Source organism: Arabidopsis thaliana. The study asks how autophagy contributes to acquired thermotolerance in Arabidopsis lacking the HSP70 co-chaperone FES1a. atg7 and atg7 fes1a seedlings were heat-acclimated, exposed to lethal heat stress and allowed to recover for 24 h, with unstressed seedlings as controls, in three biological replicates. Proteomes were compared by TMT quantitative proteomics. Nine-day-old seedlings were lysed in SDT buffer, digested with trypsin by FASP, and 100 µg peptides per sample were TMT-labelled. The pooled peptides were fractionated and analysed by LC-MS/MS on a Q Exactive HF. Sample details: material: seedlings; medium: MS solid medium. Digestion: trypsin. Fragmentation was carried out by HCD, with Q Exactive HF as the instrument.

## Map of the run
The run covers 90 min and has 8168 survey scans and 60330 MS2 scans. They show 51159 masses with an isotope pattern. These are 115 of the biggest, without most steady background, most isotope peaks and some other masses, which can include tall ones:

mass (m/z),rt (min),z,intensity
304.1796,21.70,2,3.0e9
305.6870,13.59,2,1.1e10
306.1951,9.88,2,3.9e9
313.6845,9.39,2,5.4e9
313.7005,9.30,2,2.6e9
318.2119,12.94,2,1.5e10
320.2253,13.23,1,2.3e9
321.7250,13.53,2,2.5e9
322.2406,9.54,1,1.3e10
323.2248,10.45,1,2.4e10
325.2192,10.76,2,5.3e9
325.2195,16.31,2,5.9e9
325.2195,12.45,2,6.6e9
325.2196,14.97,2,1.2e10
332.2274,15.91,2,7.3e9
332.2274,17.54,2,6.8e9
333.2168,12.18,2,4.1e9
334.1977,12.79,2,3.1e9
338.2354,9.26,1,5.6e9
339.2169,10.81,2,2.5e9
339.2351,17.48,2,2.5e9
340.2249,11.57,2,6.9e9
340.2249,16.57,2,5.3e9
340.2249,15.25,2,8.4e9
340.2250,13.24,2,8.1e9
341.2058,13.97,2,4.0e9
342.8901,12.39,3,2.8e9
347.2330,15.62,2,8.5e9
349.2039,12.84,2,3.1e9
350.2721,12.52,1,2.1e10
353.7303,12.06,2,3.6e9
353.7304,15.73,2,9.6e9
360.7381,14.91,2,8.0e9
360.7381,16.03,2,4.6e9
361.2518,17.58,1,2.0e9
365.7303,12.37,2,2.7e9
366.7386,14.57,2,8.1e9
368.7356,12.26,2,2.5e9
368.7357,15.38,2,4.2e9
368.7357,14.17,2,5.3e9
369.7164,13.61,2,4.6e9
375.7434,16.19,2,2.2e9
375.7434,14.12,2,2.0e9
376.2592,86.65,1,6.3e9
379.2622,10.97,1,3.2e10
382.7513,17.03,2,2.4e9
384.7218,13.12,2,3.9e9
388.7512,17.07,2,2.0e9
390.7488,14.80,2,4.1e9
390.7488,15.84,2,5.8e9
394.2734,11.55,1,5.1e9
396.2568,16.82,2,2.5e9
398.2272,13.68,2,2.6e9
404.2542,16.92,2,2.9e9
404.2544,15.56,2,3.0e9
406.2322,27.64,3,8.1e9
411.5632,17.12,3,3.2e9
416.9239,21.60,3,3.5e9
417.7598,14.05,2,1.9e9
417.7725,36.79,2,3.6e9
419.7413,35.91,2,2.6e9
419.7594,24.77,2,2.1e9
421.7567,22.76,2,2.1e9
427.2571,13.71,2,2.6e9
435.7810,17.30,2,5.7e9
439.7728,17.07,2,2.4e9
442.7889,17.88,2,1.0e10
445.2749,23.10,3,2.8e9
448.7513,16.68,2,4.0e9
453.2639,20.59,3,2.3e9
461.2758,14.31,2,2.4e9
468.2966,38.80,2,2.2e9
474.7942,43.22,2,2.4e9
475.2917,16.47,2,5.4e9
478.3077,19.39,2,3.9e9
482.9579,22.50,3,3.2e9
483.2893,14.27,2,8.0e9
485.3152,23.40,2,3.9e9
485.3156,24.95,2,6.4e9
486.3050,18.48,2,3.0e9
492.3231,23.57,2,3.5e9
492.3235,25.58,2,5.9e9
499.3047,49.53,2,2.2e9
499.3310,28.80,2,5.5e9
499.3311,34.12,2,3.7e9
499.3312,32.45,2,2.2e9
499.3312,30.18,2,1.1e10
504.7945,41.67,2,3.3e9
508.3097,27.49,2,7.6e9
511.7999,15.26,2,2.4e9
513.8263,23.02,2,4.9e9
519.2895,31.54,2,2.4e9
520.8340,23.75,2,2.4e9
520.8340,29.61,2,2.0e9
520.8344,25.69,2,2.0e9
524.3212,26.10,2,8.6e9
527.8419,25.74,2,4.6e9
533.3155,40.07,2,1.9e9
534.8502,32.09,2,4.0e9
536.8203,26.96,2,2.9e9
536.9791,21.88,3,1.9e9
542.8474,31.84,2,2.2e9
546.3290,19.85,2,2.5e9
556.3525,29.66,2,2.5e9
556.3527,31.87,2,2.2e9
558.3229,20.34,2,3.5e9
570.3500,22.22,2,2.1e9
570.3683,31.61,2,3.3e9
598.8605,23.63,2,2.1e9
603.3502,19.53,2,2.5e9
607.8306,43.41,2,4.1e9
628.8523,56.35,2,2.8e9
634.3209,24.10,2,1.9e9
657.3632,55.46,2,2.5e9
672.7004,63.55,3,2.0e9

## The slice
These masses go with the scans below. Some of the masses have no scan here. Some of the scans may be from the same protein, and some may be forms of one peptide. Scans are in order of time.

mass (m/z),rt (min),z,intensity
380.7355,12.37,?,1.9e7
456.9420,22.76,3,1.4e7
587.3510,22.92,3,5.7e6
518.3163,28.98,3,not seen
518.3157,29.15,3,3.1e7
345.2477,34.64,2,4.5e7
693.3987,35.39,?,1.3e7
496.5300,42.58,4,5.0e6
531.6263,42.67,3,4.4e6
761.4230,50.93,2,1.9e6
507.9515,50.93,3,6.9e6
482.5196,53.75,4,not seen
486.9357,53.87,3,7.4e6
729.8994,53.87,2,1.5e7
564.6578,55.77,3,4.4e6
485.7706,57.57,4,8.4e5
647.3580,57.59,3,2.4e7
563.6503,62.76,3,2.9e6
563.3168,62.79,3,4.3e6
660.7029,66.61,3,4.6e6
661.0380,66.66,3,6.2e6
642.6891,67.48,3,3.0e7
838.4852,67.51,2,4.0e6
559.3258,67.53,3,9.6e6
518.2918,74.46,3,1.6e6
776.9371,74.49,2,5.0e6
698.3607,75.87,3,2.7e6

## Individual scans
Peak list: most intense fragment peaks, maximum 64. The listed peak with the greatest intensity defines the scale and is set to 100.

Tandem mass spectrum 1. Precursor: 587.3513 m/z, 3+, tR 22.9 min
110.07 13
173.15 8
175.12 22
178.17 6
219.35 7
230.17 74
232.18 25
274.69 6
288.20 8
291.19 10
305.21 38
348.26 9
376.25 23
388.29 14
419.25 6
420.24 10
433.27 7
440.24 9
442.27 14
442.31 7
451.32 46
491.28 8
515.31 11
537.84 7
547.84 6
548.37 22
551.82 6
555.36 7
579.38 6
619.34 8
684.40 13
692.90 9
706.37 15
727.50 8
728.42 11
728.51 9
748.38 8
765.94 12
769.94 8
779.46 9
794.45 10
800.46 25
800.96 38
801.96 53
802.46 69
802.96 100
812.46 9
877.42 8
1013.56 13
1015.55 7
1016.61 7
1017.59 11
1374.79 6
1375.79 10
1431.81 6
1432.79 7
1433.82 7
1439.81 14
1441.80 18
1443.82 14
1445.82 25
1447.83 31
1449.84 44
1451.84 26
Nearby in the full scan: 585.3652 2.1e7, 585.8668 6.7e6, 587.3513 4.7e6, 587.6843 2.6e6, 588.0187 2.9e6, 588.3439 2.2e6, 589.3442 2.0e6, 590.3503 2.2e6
Annotated peaks: y1 (451.32); y2++ (442.31); y7++ (692.90); b1 (376.25); b2 (433.27); b4 (619.34); b5 (748.38); b6 (877.42); a1 (348.26); whole tag (305.21)
Best hit: [TMTpro]-AGGEEEK[TMTpro]K[TMTpro]
Confidence: probable
Also possible: none found
From: Glutathione S-transferase U17 (GSTU17, Q9FUS8)

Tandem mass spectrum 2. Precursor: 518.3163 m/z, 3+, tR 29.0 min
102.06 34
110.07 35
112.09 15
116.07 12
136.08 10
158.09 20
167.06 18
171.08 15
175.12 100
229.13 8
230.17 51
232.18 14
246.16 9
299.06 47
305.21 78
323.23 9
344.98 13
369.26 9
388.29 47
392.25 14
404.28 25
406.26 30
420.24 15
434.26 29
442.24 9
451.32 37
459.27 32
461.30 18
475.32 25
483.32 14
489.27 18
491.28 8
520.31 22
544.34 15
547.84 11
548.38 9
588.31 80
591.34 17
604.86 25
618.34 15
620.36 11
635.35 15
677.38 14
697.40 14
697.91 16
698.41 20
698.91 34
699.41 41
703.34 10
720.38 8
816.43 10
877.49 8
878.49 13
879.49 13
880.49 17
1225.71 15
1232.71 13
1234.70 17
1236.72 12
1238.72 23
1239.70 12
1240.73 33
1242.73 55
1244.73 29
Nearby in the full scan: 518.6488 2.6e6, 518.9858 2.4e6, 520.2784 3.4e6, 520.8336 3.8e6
Annotated peaks: y1 (175.12); y2 (246.16); y4 (459.27); y5 (588.31); y6 (703.34); b1++ (369.26); b3++ (483.32); b4++ (547.84); b5++ (604.86); y1-NH3 (158.09); y2-NH3 (229.13); y4-NH3 (442.24); imm. E (102.06); imm. R-NH3 (112.09); whole tag (305.21)
Best hit: [TMTpro]-K[TMTpro]IDENVAR
Confidence: secure
Also possible: none found
From: Serine/threonine-protein kinase SRK2A (SRK2A, P43291) (or a close relative)

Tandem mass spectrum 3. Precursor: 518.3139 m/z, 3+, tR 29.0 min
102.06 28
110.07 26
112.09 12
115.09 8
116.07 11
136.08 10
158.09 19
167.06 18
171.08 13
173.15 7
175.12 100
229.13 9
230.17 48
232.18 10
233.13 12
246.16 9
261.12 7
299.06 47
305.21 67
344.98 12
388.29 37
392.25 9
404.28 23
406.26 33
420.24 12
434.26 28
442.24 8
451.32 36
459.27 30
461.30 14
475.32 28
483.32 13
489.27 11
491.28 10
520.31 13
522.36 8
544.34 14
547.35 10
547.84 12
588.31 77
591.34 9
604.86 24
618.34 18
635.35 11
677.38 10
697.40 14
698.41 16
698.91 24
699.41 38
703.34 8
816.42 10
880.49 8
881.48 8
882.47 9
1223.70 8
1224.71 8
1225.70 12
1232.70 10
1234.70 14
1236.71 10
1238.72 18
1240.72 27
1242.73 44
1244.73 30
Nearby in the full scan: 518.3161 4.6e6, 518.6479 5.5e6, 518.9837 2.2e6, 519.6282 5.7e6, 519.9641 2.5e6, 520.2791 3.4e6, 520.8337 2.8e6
Same precursor as scan 2 and at about the same time. Recurring here: that scan's b3++, b4++, b5++, y1, y2, y4, y5 and y6.
Annotated peaks: y1 (175.12); y2 (246.16); y4 (459.27); y5 (588.31); y6 (703.34); y7 (816.42); b3++ (483.32); b4++ (547.84); b5++ (604.86); y1-NH3 (158.09); y2-NH3 (229.13); y4-NH3 (442.24); imm. E (102.06); imm. R-NH3 (112.09); whole tag (305.21)
Best hit: [TMTpro]-K[TMTpro]IDENVAR
Confidence: secure
Also possible: none found
From: Serine/threonine-protein kinase SRK2A (SRK2A, P43291) (or a close relative)

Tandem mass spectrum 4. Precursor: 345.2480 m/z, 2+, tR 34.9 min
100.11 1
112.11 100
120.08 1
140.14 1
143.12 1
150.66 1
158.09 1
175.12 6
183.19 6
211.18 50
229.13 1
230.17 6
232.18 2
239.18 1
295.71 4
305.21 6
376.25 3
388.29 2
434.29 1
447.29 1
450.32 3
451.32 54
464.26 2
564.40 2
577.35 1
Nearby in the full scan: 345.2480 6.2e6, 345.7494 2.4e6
Annotated peaks: none
Best hit: unassigned

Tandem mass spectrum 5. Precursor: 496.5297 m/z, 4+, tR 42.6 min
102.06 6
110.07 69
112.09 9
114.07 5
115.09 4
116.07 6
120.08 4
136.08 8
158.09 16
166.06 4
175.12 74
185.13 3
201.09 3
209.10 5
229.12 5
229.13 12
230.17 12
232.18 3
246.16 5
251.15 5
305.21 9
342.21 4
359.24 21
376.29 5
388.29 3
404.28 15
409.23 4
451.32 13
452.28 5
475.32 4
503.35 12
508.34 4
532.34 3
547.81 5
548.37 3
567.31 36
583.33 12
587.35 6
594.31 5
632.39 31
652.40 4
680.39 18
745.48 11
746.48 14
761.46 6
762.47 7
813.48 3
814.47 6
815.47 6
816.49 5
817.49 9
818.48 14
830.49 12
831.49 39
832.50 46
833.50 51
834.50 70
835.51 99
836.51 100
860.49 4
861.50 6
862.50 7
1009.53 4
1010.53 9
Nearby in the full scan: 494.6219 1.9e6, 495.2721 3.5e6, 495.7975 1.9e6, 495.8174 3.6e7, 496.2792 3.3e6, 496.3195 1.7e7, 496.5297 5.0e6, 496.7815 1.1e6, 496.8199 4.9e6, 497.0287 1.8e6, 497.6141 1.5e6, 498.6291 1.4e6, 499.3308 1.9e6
Annotated peaks: y1 (175.12); y7++ (547.81); y8++ (583.33); b1 (452.28); b2 (567.31); b3 (680.39); b4++ (409.23); y1-NH3 (158.09); a3 (652.40); imm. E (102.06); imm. H (110.07); imm. R-NH3 (112.09); imm. F (120.08); whole tag (305.21)
Best hit: [TMTpro]-FDLHAEAETGK[TMTpro]R selected as M+1
Confidence: secure
Also possible: none found
From: Carotenoid 9,10(9',10')-cleavage dioxygenase 1 (CCD1, O65572)

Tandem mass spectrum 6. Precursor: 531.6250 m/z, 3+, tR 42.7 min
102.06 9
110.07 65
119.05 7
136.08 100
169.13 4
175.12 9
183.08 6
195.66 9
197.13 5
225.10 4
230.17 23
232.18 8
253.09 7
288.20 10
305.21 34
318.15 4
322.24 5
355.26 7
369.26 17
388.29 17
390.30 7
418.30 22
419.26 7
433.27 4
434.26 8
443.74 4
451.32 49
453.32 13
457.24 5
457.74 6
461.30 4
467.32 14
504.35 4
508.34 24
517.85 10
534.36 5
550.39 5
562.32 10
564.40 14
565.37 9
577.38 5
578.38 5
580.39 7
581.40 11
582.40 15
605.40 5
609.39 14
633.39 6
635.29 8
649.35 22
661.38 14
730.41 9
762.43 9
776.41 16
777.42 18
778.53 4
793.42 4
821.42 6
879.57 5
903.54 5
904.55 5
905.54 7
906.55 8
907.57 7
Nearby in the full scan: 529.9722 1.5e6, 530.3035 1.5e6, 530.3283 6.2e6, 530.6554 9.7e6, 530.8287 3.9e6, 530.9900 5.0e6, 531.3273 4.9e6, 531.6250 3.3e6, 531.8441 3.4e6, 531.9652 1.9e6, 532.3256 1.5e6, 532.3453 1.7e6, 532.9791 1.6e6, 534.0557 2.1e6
Annotated peaks: y1 (451.32); y2 (508.34); y3 (609.39); b1 (418.30); b3 (661.38); b4 (821.42); y5-H2O++ (457.74); a1 (390.30); a2 (504.35); a3 (633.39); a4 (793.42); imm. E (102.06); imm. Y (136.08); whole tag (305.21)
Best hit: [TMTpro]-INEC[Carbamidomethyl]YTGK[TMTpro]
Confidence: secure
Also possible: none found
From: Carotenoid 9,10(9',10')-cleavage dioxygenase 1 (CCD1, O65572)

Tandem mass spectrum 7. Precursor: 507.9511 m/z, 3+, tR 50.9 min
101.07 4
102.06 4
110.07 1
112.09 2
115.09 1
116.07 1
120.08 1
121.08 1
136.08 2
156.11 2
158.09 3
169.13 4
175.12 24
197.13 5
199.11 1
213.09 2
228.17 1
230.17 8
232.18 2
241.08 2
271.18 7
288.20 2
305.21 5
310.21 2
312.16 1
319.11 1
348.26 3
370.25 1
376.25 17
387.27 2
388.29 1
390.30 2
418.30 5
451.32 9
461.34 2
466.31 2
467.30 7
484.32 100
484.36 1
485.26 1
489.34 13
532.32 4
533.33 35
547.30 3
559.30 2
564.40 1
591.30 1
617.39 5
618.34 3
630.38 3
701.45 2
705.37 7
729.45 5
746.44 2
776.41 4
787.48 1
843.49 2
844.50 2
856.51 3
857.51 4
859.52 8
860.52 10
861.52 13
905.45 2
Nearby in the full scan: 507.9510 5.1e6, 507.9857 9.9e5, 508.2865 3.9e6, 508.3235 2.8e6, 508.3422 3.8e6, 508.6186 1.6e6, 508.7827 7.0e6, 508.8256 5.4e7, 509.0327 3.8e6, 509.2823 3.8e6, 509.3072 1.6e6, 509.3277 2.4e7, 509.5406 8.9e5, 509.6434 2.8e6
Annotated peaks: y1 (175.12); y3 (387.27); y4 (547.30); y5 (618.34); y6 (705.37); y7 (776.41); y8 (905.45); b1 (376.25); b2 (489.34); b3 (617.39); b4 (746.44); y1-NH3 (158.09); y3-NH3 (370.25); a1 (348.26); a2 (461.34); internal-SAC[Carbamidomethyl] (319.11); imm. Q (101.07); imm. E (102.06); imm. R-NH3 (112.09); whole tag (305.21)
Best hit: [TMTpro]-AIQEASAC[Carbamidomethyl]IVR
Confidence: probable
Also possible: none found
From: Flowering locus K homology domain (FLK, Q9SR13)

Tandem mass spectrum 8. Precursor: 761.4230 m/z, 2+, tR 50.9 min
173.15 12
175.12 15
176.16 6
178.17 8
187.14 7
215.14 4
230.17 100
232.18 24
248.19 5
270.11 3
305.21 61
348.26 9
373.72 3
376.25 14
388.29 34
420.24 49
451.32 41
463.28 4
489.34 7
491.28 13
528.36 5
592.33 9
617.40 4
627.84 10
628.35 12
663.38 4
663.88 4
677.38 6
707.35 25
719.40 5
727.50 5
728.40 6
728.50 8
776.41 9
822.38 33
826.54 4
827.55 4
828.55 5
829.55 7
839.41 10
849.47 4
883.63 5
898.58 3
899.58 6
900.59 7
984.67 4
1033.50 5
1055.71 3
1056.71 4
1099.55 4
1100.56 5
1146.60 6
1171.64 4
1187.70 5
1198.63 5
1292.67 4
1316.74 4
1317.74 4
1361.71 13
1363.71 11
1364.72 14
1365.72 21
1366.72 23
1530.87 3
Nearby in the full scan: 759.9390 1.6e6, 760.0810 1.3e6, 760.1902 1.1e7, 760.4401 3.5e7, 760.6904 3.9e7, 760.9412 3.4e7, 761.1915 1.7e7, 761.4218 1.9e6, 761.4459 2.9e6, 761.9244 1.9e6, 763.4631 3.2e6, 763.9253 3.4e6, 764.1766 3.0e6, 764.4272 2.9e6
Same neutral mass as scan 7, at another charge and at about the same time. The peaks in common include scan 7's b1, b2, b3, y1 and y7.
Annotated peaks: y1 (175.12); y7 (776.41); y9 (1033.50); y10 (1146.60); b1 (376.25); b2 (489.34); b3 (617.40); a1 (348.26); whole tag (305.21)
Best hit: [TMTpro]-AIQEASAC[Carbamidomethyl]IVR
Confidence: probable
Also possible: none found
From: Flowering locus K homology domain (FLK, Q9SR13)
Further peaks fit a co-eluting peptide: [TMTpro]-DATDDK[TMTpro]VTIESAEATK[TMTpro]K[TMTpro] (4+), giving y1 (451.32); b2 (491.28); b3 (592.33); b4 (707.35); b5 (822.38); y2 (883.63); y3 (984.67); y4 (1055.71)

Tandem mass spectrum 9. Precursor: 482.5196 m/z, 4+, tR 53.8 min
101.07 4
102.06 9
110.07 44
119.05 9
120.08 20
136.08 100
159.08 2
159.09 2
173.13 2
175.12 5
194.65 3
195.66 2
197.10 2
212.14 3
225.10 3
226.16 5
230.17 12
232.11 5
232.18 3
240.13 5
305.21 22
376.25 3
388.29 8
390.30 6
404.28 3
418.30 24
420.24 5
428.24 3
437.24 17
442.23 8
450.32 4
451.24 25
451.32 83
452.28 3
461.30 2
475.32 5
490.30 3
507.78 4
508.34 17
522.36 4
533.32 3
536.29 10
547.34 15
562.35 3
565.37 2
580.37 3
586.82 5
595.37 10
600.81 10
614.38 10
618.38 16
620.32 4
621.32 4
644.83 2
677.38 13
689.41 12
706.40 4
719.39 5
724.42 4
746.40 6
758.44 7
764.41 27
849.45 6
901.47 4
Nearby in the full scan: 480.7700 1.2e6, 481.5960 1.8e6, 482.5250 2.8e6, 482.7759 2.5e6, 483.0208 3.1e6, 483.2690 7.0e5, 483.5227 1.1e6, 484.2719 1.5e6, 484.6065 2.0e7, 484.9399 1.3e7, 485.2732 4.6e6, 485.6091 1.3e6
Annotated peaks: y1 (451.32); y1++ (226.16); y2 (508.34); y3 (595.37); b1 (418.30); b2 (547.34); b4 (758.44); a1 (390.30); imm. E (102.06); whole tag (305.21)
Best hit: [TMTpro]-LENPDLDMVSGK[TMTpro] selected as M+1
Confidence: secure
Also possible: none found
From: Carotenoid 9,10(9',10')-cleavage dioxygenase 1 (CCD1, O65572)

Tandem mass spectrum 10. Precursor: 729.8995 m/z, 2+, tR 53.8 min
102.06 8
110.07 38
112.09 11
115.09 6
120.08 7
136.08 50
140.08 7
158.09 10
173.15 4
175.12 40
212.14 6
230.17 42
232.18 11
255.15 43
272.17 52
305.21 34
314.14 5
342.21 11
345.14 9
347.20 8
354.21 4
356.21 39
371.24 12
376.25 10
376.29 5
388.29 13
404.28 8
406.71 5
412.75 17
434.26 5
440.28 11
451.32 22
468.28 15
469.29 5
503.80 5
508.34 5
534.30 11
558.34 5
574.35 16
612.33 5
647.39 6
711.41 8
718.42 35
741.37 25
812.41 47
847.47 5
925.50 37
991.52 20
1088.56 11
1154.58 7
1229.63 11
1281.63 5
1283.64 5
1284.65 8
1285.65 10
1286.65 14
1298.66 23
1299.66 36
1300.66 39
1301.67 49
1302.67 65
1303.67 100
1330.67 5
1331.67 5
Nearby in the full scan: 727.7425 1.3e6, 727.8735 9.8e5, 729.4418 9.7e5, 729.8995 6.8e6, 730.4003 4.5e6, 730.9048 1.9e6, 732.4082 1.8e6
Annotated peaks: y1 (175.12); y2 (272.17); y3 (371.24); y4 (534.30); y5 (647.39); y6 (718.42); y7 (847.47); y9 (991.52); b1 (468.28); b3 (612.33); b4 (741.37); b5 (812.41); b6 (925.50); b7 (1088.56); y1-NH3 (158.09); y2-NH3 (255.15); y3-NH3 (354.21); a1 (440.28); internal-GSEA (345.14); imm. E (102.06); imm. R-NH3 (112.09); imm. Y (136.08); whole tag (305.21)
Best hit: [TMTpro]-YGSEAIYVPR
Confidence: secure
Also possible: none found
From: Carotenoid 9,10(9',10')-cleavage dioxygenase 1 (CCD1, O65572)

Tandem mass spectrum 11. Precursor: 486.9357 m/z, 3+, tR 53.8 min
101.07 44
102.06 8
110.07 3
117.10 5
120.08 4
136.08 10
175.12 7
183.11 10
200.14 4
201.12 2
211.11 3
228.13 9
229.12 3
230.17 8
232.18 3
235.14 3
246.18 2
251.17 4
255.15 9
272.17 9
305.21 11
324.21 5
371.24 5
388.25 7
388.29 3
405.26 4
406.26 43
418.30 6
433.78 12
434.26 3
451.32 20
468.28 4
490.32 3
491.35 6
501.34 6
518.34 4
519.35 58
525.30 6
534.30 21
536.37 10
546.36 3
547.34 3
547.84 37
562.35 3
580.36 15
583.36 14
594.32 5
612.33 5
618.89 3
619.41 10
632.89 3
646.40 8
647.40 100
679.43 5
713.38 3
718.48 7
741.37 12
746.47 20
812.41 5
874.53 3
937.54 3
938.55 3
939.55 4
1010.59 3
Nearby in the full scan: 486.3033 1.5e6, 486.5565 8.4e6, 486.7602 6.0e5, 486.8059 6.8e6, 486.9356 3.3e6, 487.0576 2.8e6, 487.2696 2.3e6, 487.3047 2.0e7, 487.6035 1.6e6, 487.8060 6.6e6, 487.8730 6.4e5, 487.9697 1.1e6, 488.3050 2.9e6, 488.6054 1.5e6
Same neutral mass as scan 10, at another charge and at about the same time. The peaks in common include scan 10's b1, b3, b4, b5, y1, y2, y3 and y4.
Annotated peaks: y1 (175.12); y2 (272.17); y3 (371.24); y4 (534.30); b1 (468.28); b2 (525.30); b3 (612.33); b4 (741.37); b5 (812.41); y2-NH3 (255.15); b3-H2O (594.32); a4 (713.38); imm. E (102.06); imm. Y (136.08); whole tag (305.21)
Best hit: [TMTpro]-YGSEAIYVPR
Confidence: secure
Also possible: none found
From: Carotenoid 9,10(9',10')-cleavage dioxygenase 1 (CCD1, O65572)

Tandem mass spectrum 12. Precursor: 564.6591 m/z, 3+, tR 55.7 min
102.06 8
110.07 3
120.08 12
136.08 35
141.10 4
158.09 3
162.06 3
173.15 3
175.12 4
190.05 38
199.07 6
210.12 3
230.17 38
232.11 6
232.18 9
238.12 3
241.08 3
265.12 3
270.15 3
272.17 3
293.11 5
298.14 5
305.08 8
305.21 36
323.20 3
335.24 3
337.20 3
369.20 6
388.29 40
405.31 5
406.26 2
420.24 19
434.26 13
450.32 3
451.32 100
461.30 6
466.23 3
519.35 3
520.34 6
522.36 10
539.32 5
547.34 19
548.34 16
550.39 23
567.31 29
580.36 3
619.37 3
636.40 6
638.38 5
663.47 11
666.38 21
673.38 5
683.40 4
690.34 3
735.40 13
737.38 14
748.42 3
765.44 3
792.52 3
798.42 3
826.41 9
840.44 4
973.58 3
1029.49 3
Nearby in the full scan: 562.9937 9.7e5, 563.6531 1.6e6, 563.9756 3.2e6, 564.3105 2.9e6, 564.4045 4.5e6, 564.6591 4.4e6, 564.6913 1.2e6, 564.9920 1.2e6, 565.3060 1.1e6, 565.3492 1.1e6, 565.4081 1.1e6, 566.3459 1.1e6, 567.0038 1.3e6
Annotated peaks: y1 (451.32); y2 (550.39); y3 (663.47); y4 (792.52); b1 (190.05); b2 (305.08); b3 (737.38); b3++ (369.20); b5 (1029.49); b2-CH4SO (241.08); b3-CH4SO (673.38); a1 (162.06); internal-DK[TMTpro]YE (840.44); imm. E (102.06); imm. Y (136.08); whole tag (305.21)
Best hit: [Acetyl]-M[Oxidation]DK[TMTpro]YELVK[TMTpro]
Confidence: secure
Also possible: none found
From: Serine/threonine-protein kinase SRK2A (SRK2A, P43291) (or a close relative)
Further peaks fit a co-eluting peptide: [TMTpro]-DFVC[Carbamidomethyl]VENAK[TMTpro] (3+), giving y2 (522.36); b2 (567.31); y3 (636.40); b3 (666.38); y4 (765.44); b4 (826.41)

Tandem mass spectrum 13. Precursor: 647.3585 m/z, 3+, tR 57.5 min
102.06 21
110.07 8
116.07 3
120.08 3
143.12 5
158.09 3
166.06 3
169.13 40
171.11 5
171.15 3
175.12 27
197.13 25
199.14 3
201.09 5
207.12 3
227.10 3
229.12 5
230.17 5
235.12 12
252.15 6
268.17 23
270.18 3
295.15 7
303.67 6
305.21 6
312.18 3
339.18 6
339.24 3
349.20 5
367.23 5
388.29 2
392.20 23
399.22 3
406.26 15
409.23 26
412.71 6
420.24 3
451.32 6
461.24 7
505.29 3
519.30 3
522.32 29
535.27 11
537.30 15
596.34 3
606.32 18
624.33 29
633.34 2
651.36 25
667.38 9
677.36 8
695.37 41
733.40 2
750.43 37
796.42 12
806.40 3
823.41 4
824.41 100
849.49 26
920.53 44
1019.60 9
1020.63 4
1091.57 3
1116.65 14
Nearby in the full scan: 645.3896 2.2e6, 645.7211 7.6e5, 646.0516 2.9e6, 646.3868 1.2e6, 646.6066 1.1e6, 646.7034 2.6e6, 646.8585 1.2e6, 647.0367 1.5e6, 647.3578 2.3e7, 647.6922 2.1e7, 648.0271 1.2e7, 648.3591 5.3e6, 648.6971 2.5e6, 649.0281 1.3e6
Annotated peaks: y1 (175.12); y2 (312.18); y3 (409.23); y4 (522.32); y5 (651.36); y6 (750.43); y7 (849.49); y8 (920.53); y9 (1019.60); y10 (1116.65); b1 (406.26); b2 (537.30); b3 (624.33); b4 (695.37); b5 (824.41); b8 (1091.57); y1-NH3 (158.09); y2-NH3 (295.15); y3-NH3 (392.20); y4-NH3 (505.29); y5-H2O (633.34); y6-NH3 (733.40); b3-H2O (606.32); b4-H2O (677.36); b5-H2O (806.40); a3 (596.34); a4 (667.38); a5 (796.42); internal-VA-CO (143.12); internal-PV-CO (169.13); internal-VA (171.11); internal-VV-CO (171.15); internal-PV (197.13); internal-VV (199.14); internal-AE (201.09); internal-PH-CO (207.12); internal-EP (227.10); internal-VE (229.12); internal-PH (235.12); internal-PVA (268.17); internal-VAV (270.18); internal-PVAV (367.23); internal-AVVE (399.22); imm. E (102.06); imm. H (110.07); whole tag (305.21)
Best hit: [TMTpro]-TMSAEPVAVVELPHR
Confidence: secure
Also possible: none found
From: Carotenoid 9,10(9',10')-cleavage dioxygenase 1 (CCD1, O65572)

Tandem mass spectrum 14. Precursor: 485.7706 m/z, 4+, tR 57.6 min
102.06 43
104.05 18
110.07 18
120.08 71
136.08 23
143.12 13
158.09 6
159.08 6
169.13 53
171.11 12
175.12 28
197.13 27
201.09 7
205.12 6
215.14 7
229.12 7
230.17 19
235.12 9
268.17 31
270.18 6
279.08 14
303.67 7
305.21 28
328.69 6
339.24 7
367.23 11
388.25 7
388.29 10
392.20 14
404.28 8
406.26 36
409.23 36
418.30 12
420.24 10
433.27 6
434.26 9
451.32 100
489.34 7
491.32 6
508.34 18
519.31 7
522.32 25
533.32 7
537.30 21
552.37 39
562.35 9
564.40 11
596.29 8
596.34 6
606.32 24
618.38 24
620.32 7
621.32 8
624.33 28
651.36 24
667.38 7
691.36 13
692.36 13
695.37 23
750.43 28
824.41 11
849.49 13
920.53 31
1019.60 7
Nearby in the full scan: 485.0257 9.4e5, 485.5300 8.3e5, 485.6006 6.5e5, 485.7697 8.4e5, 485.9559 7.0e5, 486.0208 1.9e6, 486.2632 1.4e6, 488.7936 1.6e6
Same neutral mass as scan 13, in a different charge state and at about the same time. The peaks in common include that scan's y1, y3, y4, y5, y6, y7, y8 and y9.
Annotated peaks: y1 (175.12); y3 (409.23); y3++ (205.12); y4 (522.32); y5 (651.36); y6 (750.43); y7 (849.49); y8 (920.53); y9 (1019.60); b1 (406.26); b2 (537.30); b3 (624.33); b4 (695.37); b5 (824.41); y1-NH3 (158.09); y3-NH3 (392.20); b3-H2O (606.32); a3 (596.34); a4 (667.38); internal-PVA (268.17); internal-VAV (270.18); internal-PVAV (367.23); imm. E (102.06); imm. M (104.05); imm. H (110.07); whole tag (305.21)
Best hit: [TMTpro]-TMSAEPVAVVELPHR
Confidence: secure
Also possible: none found
From: Carotenoid 9,10(9',10')-cleavage dioxygenase 1 (CCD1, O65572)

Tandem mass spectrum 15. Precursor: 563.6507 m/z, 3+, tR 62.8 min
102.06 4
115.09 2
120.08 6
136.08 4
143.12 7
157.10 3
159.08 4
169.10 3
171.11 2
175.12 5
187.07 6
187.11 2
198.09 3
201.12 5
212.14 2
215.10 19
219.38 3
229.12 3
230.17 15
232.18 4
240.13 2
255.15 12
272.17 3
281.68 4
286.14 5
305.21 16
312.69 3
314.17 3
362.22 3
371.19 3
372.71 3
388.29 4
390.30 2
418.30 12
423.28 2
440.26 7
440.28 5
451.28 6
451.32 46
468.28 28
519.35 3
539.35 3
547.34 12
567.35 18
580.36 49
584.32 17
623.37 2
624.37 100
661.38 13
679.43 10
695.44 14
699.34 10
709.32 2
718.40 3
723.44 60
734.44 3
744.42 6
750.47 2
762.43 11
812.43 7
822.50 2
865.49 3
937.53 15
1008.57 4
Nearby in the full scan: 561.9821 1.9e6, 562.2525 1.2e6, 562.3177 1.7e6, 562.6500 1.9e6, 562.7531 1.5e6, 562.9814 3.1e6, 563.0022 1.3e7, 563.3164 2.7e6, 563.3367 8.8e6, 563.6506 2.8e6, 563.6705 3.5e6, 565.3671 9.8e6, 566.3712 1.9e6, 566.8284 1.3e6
Annotated peaks: y1 (175.12); y2 (272.17); y4 (440.26); y6 (584.32); y7 (699.34); y8 (812.43); b1 (418.30); b2 (547.34); b3 (661.38); b4 (762.43); y2-NH3 (255.15); b4-H2O (744.42); a1 (390.30); a2 (519.35); a4 (734.44); imm. E (102.06); whole tag (305.21)
Best hit: [TMTpro]-LENTLLDGSPAPR selected as M+2
Confidence: secure
Also possible: none found
From: Serine/threonine-protein kinase SRK2A (SRK2A, P43291) (or a close relative)

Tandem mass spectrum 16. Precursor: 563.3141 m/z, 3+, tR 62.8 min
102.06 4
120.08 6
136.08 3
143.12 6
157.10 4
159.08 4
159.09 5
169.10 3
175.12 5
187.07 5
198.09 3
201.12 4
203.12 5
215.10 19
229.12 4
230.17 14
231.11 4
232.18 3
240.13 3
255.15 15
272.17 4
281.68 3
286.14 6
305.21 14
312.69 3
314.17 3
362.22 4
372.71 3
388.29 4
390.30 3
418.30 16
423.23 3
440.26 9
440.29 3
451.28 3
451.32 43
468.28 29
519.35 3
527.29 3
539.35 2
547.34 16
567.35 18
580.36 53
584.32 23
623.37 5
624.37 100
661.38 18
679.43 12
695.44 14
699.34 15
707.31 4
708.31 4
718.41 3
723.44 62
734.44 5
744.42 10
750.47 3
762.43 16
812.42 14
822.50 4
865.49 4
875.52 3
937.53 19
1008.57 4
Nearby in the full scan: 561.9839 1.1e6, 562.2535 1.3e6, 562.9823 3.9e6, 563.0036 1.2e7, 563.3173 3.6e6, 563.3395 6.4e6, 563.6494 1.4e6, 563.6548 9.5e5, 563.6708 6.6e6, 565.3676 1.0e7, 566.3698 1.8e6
Annotated peaks: y1 (175.12); y2 (272.17); y5 (527.29); y6 (584.32); y7 (699.34); y8 (812.42); b1 (418.30); b2 (547.34); b3 (661.38); b4 (762.43); b5 (875.52); y2-NH3 (255.15); y4-NH3 (423.23); b4-H2O (744.42); a1 (390.30); a2 (519.35); a4 (734.44); internal-LDG (286.14); imm. E (102.06); whole tag (305.21)
Best hit: [TMTpro]-LENTLLDGSPAPR selected as M+1
Confidence: secure
Also possible: none found
From: Serine/threonine-protein kinase SRK2A (SRK2A, P43291) (or a close relative)

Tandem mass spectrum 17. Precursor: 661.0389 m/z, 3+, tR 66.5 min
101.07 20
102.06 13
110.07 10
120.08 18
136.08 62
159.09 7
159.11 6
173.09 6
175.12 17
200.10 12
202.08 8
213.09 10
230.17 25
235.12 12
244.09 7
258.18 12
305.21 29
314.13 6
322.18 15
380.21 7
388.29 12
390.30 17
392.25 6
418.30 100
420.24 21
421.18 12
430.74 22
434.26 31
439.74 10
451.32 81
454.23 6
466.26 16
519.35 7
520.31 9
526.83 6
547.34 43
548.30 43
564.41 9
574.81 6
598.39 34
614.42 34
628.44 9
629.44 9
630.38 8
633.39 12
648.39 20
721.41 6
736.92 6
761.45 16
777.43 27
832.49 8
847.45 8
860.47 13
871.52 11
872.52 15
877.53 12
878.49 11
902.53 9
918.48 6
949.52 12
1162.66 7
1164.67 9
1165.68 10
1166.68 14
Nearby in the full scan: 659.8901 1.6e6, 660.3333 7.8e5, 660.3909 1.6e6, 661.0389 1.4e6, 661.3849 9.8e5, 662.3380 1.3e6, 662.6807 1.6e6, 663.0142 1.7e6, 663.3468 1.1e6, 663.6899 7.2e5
Annotated peaks: y1 (451.32); y2 (598.39); y3 (761.45); y4 (832.49); b1 (434.26); b2 (547.34); b3 (648.39); b4 (777.43); b6 (949.52); b3-H2O (630.38); b5-H2O (860.47); a2 (519.35); imm. Q (101.07); imm. E (102.06); imm. F (120.08); imm. Y (136.08); whole tag (305.21)
Best hit: [TMTpro]-ELTETAQAAYFK[TMTpro] selected as M+1
Confidence: secure
Also possible: none found
From: Serine/threonine-protein kinase SRK2A (SRK2A, P43291)

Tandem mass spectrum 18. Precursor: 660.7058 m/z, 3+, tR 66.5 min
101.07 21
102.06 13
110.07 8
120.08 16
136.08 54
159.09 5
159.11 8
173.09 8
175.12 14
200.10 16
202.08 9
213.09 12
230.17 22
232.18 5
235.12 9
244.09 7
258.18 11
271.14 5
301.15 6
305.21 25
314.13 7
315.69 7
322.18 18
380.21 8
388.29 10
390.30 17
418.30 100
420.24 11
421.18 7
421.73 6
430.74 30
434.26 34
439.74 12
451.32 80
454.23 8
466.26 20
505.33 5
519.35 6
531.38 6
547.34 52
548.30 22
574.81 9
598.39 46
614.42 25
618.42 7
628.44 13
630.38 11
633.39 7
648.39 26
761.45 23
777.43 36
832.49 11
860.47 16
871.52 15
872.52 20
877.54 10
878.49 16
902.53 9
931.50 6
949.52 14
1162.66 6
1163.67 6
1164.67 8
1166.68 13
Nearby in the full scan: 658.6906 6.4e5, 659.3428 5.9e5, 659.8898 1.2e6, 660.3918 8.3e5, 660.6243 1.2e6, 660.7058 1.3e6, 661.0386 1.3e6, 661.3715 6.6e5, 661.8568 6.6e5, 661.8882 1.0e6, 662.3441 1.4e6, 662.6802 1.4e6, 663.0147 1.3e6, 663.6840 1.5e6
Annotated peaks: y1 (451.32); y2 (598.39); y3 (761.45); y4 (832.49); b1 (434.26); b2 (547.34); b3 (648.39); b4 (777.43); b6 (949.52); b3-H2O (630.38); b5-H2O (860.47); b6-H2O (931.50); a2 (519.35); internal-TA (173.09); internal-AQ (200.10); internal-AQA (271.14); internal-TAQ (301.15); imm. Q (101.07); imm. E (102.06); imm. F (120.08); imm. Y (136.08); whole tag (305.21)
Best hit: [TMTpro]-ELTETAQAAYFK[TMTpro]
Confidence: secure
Also possible: none found
From: Serine/threonine-protein kinase SRK2A (SRK2A, P43291)

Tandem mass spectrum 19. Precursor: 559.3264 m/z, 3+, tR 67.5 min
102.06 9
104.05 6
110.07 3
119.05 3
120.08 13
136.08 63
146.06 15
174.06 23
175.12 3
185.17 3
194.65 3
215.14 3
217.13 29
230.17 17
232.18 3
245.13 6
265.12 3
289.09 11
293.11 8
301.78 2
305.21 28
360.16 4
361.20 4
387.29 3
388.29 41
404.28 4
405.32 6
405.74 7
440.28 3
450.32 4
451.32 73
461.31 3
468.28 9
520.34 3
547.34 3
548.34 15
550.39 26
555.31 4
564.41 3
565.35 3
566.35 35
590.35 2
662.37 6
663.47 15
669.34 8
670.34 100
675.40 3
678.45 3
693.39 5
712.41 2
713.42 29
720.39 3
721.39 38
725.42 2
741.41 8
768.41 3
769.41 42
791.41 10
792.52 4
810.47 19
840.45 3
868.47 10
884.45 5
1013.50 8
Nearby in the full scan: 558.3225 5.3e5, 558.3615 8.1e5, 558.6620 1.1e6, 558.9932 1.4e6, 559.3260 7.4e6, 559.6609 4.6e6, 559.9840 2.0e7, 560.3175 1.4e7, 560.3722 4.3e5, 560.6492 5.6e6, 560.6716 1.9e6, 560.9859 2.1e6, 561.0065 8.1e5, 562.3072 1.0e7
Relative to scan 12, the neutral mass is about 16.00 Da lighter. Recurring here: scan 12's y1, y2, y3 and y4. Shifted by that mass, divided by the ion's charge: scan 12's b1 to 174.06, b2 to 289.09, b3 to 721.39, b3++ to 361.20, b5 to 1013.50.
Annotated peaks: y1 (451.32); y2 (550.39); y3 (663.47); y4 (792.52); b1 (174.06); b2 (289.09); b3 (721.39); b3++ (361.20); b4 (884.45); b5 (1013.50); a1 (146.06); a3 (693.39); internal-K[TMTpro]YE (725.42); imm. E (102.06); imm. M (104.05); imm. Y (136.08); whole tag (305.21)
Best hit: [Acetyl]-MDK[TMTpro]YELVK[TMTpro]
Confidence: secure
Also possible: none found
From: Serine/threonine-protein kinase SRK2A (SRK2A, P43291) (or a close relative)
Further peaks fit a co-eluting peptide: [TMTpro]-YSDVVPFDK[TMTpro] (3+), giving b2 (555.31); y2 (566.35); b3 (670.34); y3 (713.42); b4 (769.41); y4 (810.47); b5 (868.47)

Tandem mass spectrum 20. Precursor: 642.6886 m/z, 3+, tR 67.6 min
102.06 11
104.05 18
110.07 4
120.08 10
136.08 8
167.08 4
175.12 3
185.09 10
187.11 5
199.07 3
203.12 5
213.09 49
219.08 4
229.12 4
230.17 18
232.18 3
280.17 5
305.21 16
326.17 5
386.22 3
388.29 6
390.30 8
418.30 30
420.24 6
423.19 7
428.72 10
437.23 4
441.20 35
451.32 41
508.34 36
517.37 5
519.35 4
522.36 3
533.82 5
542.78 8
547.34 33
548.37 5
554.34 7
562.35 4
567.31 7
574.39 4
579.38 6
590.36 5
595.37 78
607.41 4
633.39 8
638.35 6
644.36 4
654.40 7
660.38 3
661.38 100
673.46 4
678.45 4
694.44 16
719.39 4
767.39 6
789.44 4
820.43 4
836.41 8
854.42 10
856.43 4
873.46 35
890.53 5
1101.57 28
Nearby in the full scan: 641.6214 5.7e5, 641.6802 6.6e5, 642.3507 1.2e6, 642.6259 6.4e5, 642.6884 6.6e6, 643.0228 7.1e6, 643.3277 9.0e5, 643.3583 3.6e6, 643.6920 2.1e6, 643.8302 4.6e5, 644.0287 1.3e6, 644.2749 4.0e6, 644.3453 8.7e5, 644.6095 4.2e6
Annotated peaks: y1 (451.32); y2 (508.34); y3 (595.37); y4 (694.44); b1 (418.30); b2 (547.34); b3 (661.38); b5 (873.46); b7 (1101.57); b3-NH3 (644.36); b5-NH3 (856.43); a1 (390.30); a2 (519.35); a3 (633.39); internal-PD-CO (185.09); internal-VS (187.11); internal-PD (213.09); internal-DL (229.12); internal-PDL (326.17); internal-PDLD (441.20); imm. E (102.06); imm. M (104.05); whole tag (305.21)
Best hit: [TMTpro]-LENPDLDMVSGK[TMTpro]
Confidence: secure
Also possible: none found
From: Carotenoid 9,10(9',10')-cleavage dioxygenase 1 (CCD1, O65572)

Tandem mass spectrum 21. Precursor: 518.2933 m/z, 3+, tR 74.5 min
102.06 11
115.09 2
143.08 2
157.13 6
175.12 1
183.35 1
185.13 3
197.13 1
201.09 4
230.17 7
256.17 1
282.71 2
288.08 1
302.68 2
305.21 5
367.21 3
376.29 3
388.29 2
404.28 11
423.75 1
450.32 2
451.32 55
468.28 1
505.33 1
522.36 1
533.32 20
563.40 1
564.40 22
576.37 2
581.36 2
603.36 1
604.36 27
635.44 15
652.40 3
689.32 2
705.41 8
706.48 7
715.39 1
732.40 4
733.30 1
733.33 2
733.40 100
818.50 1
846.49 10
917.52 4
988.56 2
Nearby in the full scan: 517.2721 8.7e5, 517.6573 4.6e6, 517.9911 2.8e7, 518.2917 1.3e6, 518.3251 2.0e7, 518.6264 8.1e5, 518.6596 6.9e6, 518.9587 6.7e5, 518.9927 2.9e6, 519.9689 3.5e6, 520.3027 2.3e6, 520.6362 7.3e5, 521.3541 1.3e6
Annotated peaks: y1 (175.12); y6 (689.32); b1 (468.28); b2 (581.36); b3 (652.40); imm. E (102.06); whole tag (305.21)
Best hit: [TMTpro]-YLAVLGVENDR
Confidence: probable
Also possible: none found
From: PsbP domain-containing protein 1, chloroplastic (PPD1, O23403)

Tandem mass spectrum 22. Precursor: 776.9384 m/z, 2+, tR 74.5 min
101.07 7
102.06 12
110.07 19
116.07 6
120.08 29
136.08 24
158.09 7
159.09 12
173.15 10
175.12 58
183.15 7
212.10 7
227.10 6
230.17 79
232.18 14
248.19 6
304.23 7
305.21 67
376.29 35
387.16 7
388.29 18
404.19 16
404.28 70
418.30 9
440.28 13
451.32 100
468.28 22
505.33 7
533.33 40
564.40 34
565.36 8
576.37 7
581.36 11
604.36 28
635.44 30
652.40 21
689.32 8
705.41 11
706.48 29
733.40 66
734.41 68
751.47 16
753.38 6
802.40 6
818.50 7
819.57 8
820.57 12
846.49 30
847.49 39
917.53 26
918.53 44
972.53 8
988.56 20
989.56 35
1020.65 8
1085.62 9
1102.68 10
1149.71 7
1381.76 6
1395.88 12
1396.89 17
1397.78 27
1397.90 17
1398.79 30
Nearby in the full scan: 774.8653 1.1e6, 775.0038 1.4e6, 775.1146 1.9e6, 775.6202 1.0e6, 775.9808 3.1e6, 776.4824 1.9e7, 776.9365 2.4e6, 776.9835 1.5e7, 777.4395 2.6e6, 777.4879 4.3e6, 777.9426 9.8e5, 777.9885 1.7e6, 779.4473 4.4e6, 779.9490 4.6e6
The same neutral mass as scan 21, at another charge and at about the same time. The peaks in common include scan 21's b1, b2, b3, y1 and y6.
Annotated peaks: y1 (175.12); y3 (404.19); y6 (689.32); y7 (802.40); b1 (468.28); b2 (581.36); b3 (652.40); b4 (751.47); b7 (1020.65); y1-NH3 (158.09); y3-NH3 (387.16); a1 (440.28); imm. E (102.06); imm. Y (136.08); whole tag (305.21)
Best hit: [TMTpro]-YLAVLGVENDR
Confidence: secure
Also possible: none found
From: PsbP domain-containing protein 1, chloroplastic (PPD1, O23403)

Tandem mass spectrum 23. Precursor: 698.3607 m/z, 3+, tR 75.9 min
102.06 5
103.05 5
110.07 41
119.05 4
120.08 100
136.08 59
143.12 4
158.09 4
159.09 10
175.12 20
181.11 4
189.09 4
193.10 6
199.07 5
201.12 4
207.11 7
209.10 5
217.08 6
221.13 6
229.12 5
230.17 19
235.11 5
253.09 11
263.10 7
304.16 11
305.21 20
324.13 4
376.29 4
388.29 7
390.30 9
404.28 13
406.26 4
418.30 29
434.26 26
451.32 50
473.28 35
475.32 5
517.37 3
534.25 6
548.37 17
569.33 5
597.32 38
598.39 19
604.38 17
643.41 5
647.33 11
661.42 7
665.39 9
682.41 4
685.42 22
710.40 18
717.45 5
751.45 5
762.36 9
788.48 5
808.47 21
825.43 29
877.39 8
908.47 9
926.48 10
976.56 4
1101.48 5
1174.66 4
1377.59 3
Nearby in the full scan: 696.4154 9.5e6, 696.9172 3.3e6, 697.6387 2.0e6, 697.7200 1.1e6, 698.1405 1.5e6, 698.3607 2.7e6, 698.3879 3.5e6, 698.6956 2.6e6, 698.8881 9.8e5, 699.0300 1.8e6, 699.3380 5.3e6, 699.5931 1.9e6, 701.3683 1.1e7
Annotated peaks: y1 (451.32); y2 (598.39); y3 (685.42); b1 (434.26); b2 (597.32); b3 (710.40); b4 (825.43); b5 (926.48); b5-H2O (908.47); a1 (406.26); a2 (569.33); a3 (682.41); internal-DT-CO (189.09); internal-DT-H2O (199.07); internal-ID-CO (201.12); internal-SF-CO (207.11); internal-DT (217.08); internal-ID (229.12); internal-SF (235.11); internal-FD (263.10); imm. E (102.06); imm. F (120.08); imm. Y (136.08); whole tag (305.21)
Best hit: [TMTpro]-EYIDTFDGYSFK[TMTpro]
Confidence: secure
Also possible: none found
From: PsbP domain-containing protein 1, chloroplastic (PPD1, O23403)

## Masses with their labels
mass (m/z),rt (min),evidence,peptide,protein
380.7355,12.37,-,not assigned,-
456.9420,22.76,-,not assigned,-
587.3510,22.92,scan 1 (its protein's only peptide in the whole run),[TMTpro]-AGGEEEK[TMTpro]K[TMTpro],GSTU17 (rests on one peptide)
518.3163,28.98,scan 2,[TMTpro]-K[TMTpro]IDENVAR,SRK2A (or a close relative)
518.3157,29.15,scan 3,[TMTpro]-K[TMTpro]IDENVAR,SRK2A (or a close relative)
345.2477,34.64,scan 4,not assigned,-
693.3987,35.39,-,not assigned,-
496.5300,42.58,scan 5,[TMTpro]-FDLHAEAETGK[TMTpro]R selected as M+1,CCD1
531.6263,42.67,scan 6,[TMTpro]-INEC[Carbamidomethyl]YTGK[TMTpro],CCD1
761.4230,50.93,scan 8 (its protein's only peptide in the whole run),[TMTpro]-AIQEASAC[Carbamidomethyl]IVR,FLK (rests on one peptide)
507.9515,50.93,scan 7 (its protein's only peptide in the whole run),[TMTpro]-AIQEASAC[Carbamidomethyl]IVR,FLK (rests on one peptide)
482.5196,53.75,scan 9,[TMTpro]-LENPDLDMVSGK[TMTpro] selected as M+1,CCD1
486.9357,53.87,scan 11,[TMTpro]-YGSEAIYVPR,CCD1
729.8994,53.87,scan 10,[TMTpro]-YGSEAIYVPR,CCD1
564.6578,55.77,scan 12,[Acetyl]-M[Oxidation]DK[TMTpro]YELVK[TMTpro],SRK2A (or a close relative)
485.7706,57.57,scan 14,[TMTpro]-TMSAEPVAVVELPHR,CCD1
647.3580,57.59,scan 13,[TMTpro]-TMSAEPVAVVELPHR,CCD1
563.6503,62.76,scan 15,[TMTpro]-LENTLLDGSPAPR selected as M+2,SRK2A (or a close relative)
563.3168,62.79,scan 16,[TMTpro]-LENTLLDGSPAPR selected as M+1,SRK2A (or a close relative)
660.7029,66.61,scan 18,[TMTpro]-ELTETAQAAYFK[TMTpro],SRK2A
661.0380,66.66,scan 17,[TMTpro]-ELTETAQAAYFK[TMTpro] selected as M+1,SRK2A
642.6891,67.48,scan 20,[TMTpro]-LENPDLDMVSGK[TMTpro],CCD1
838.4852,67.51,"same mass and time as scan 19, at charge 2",[Acetyl]-MDK[TMTpro]YELVK[TMTpro],SRK2A (or a close relative)
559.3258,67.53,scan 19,[Acetyl]-MDK[TMTpro]YELVK[TMTpro],SRK2A (or a close relative)
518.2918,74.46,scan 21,[TMTpro]-YLAVLGVENDR,PPD1
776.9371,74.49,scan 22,[TMTpro]-YLAVLGVENDR,PPD1
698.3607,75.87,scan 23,[TMTpro]-EYIDTFDGYSFK[TMTpro],PPD1

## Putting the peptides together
- Scans 2, 3, 12, 15, 16, 17, 18 and 19: 4 peptides of Serine/threonine-protein kinase SRK2A (SRK2A, P43291). These scans cover residues 1-8, 40-47, 126-138 and 267-278 of its 363 residues. 3 of the peptides could also come from a close relative.
- Scans 5, 6, 9, 10, 11, 13, 14 and 20: 5 peptides of Carotenoid 9,10(9',10')-cleavage dioxygenase 1 (CCD1, O65572). These scans cover residues 354-365, 404-411, 433-444, 463-472 and 503-517 of its 538 residues.
- Scans 21, 22 and 23: 2 peptides of PsbP domain-containing protein 1, chloroplastic (PPD1, O23403). These scans cover residues 111-122 and 245-255 of its 287 residues.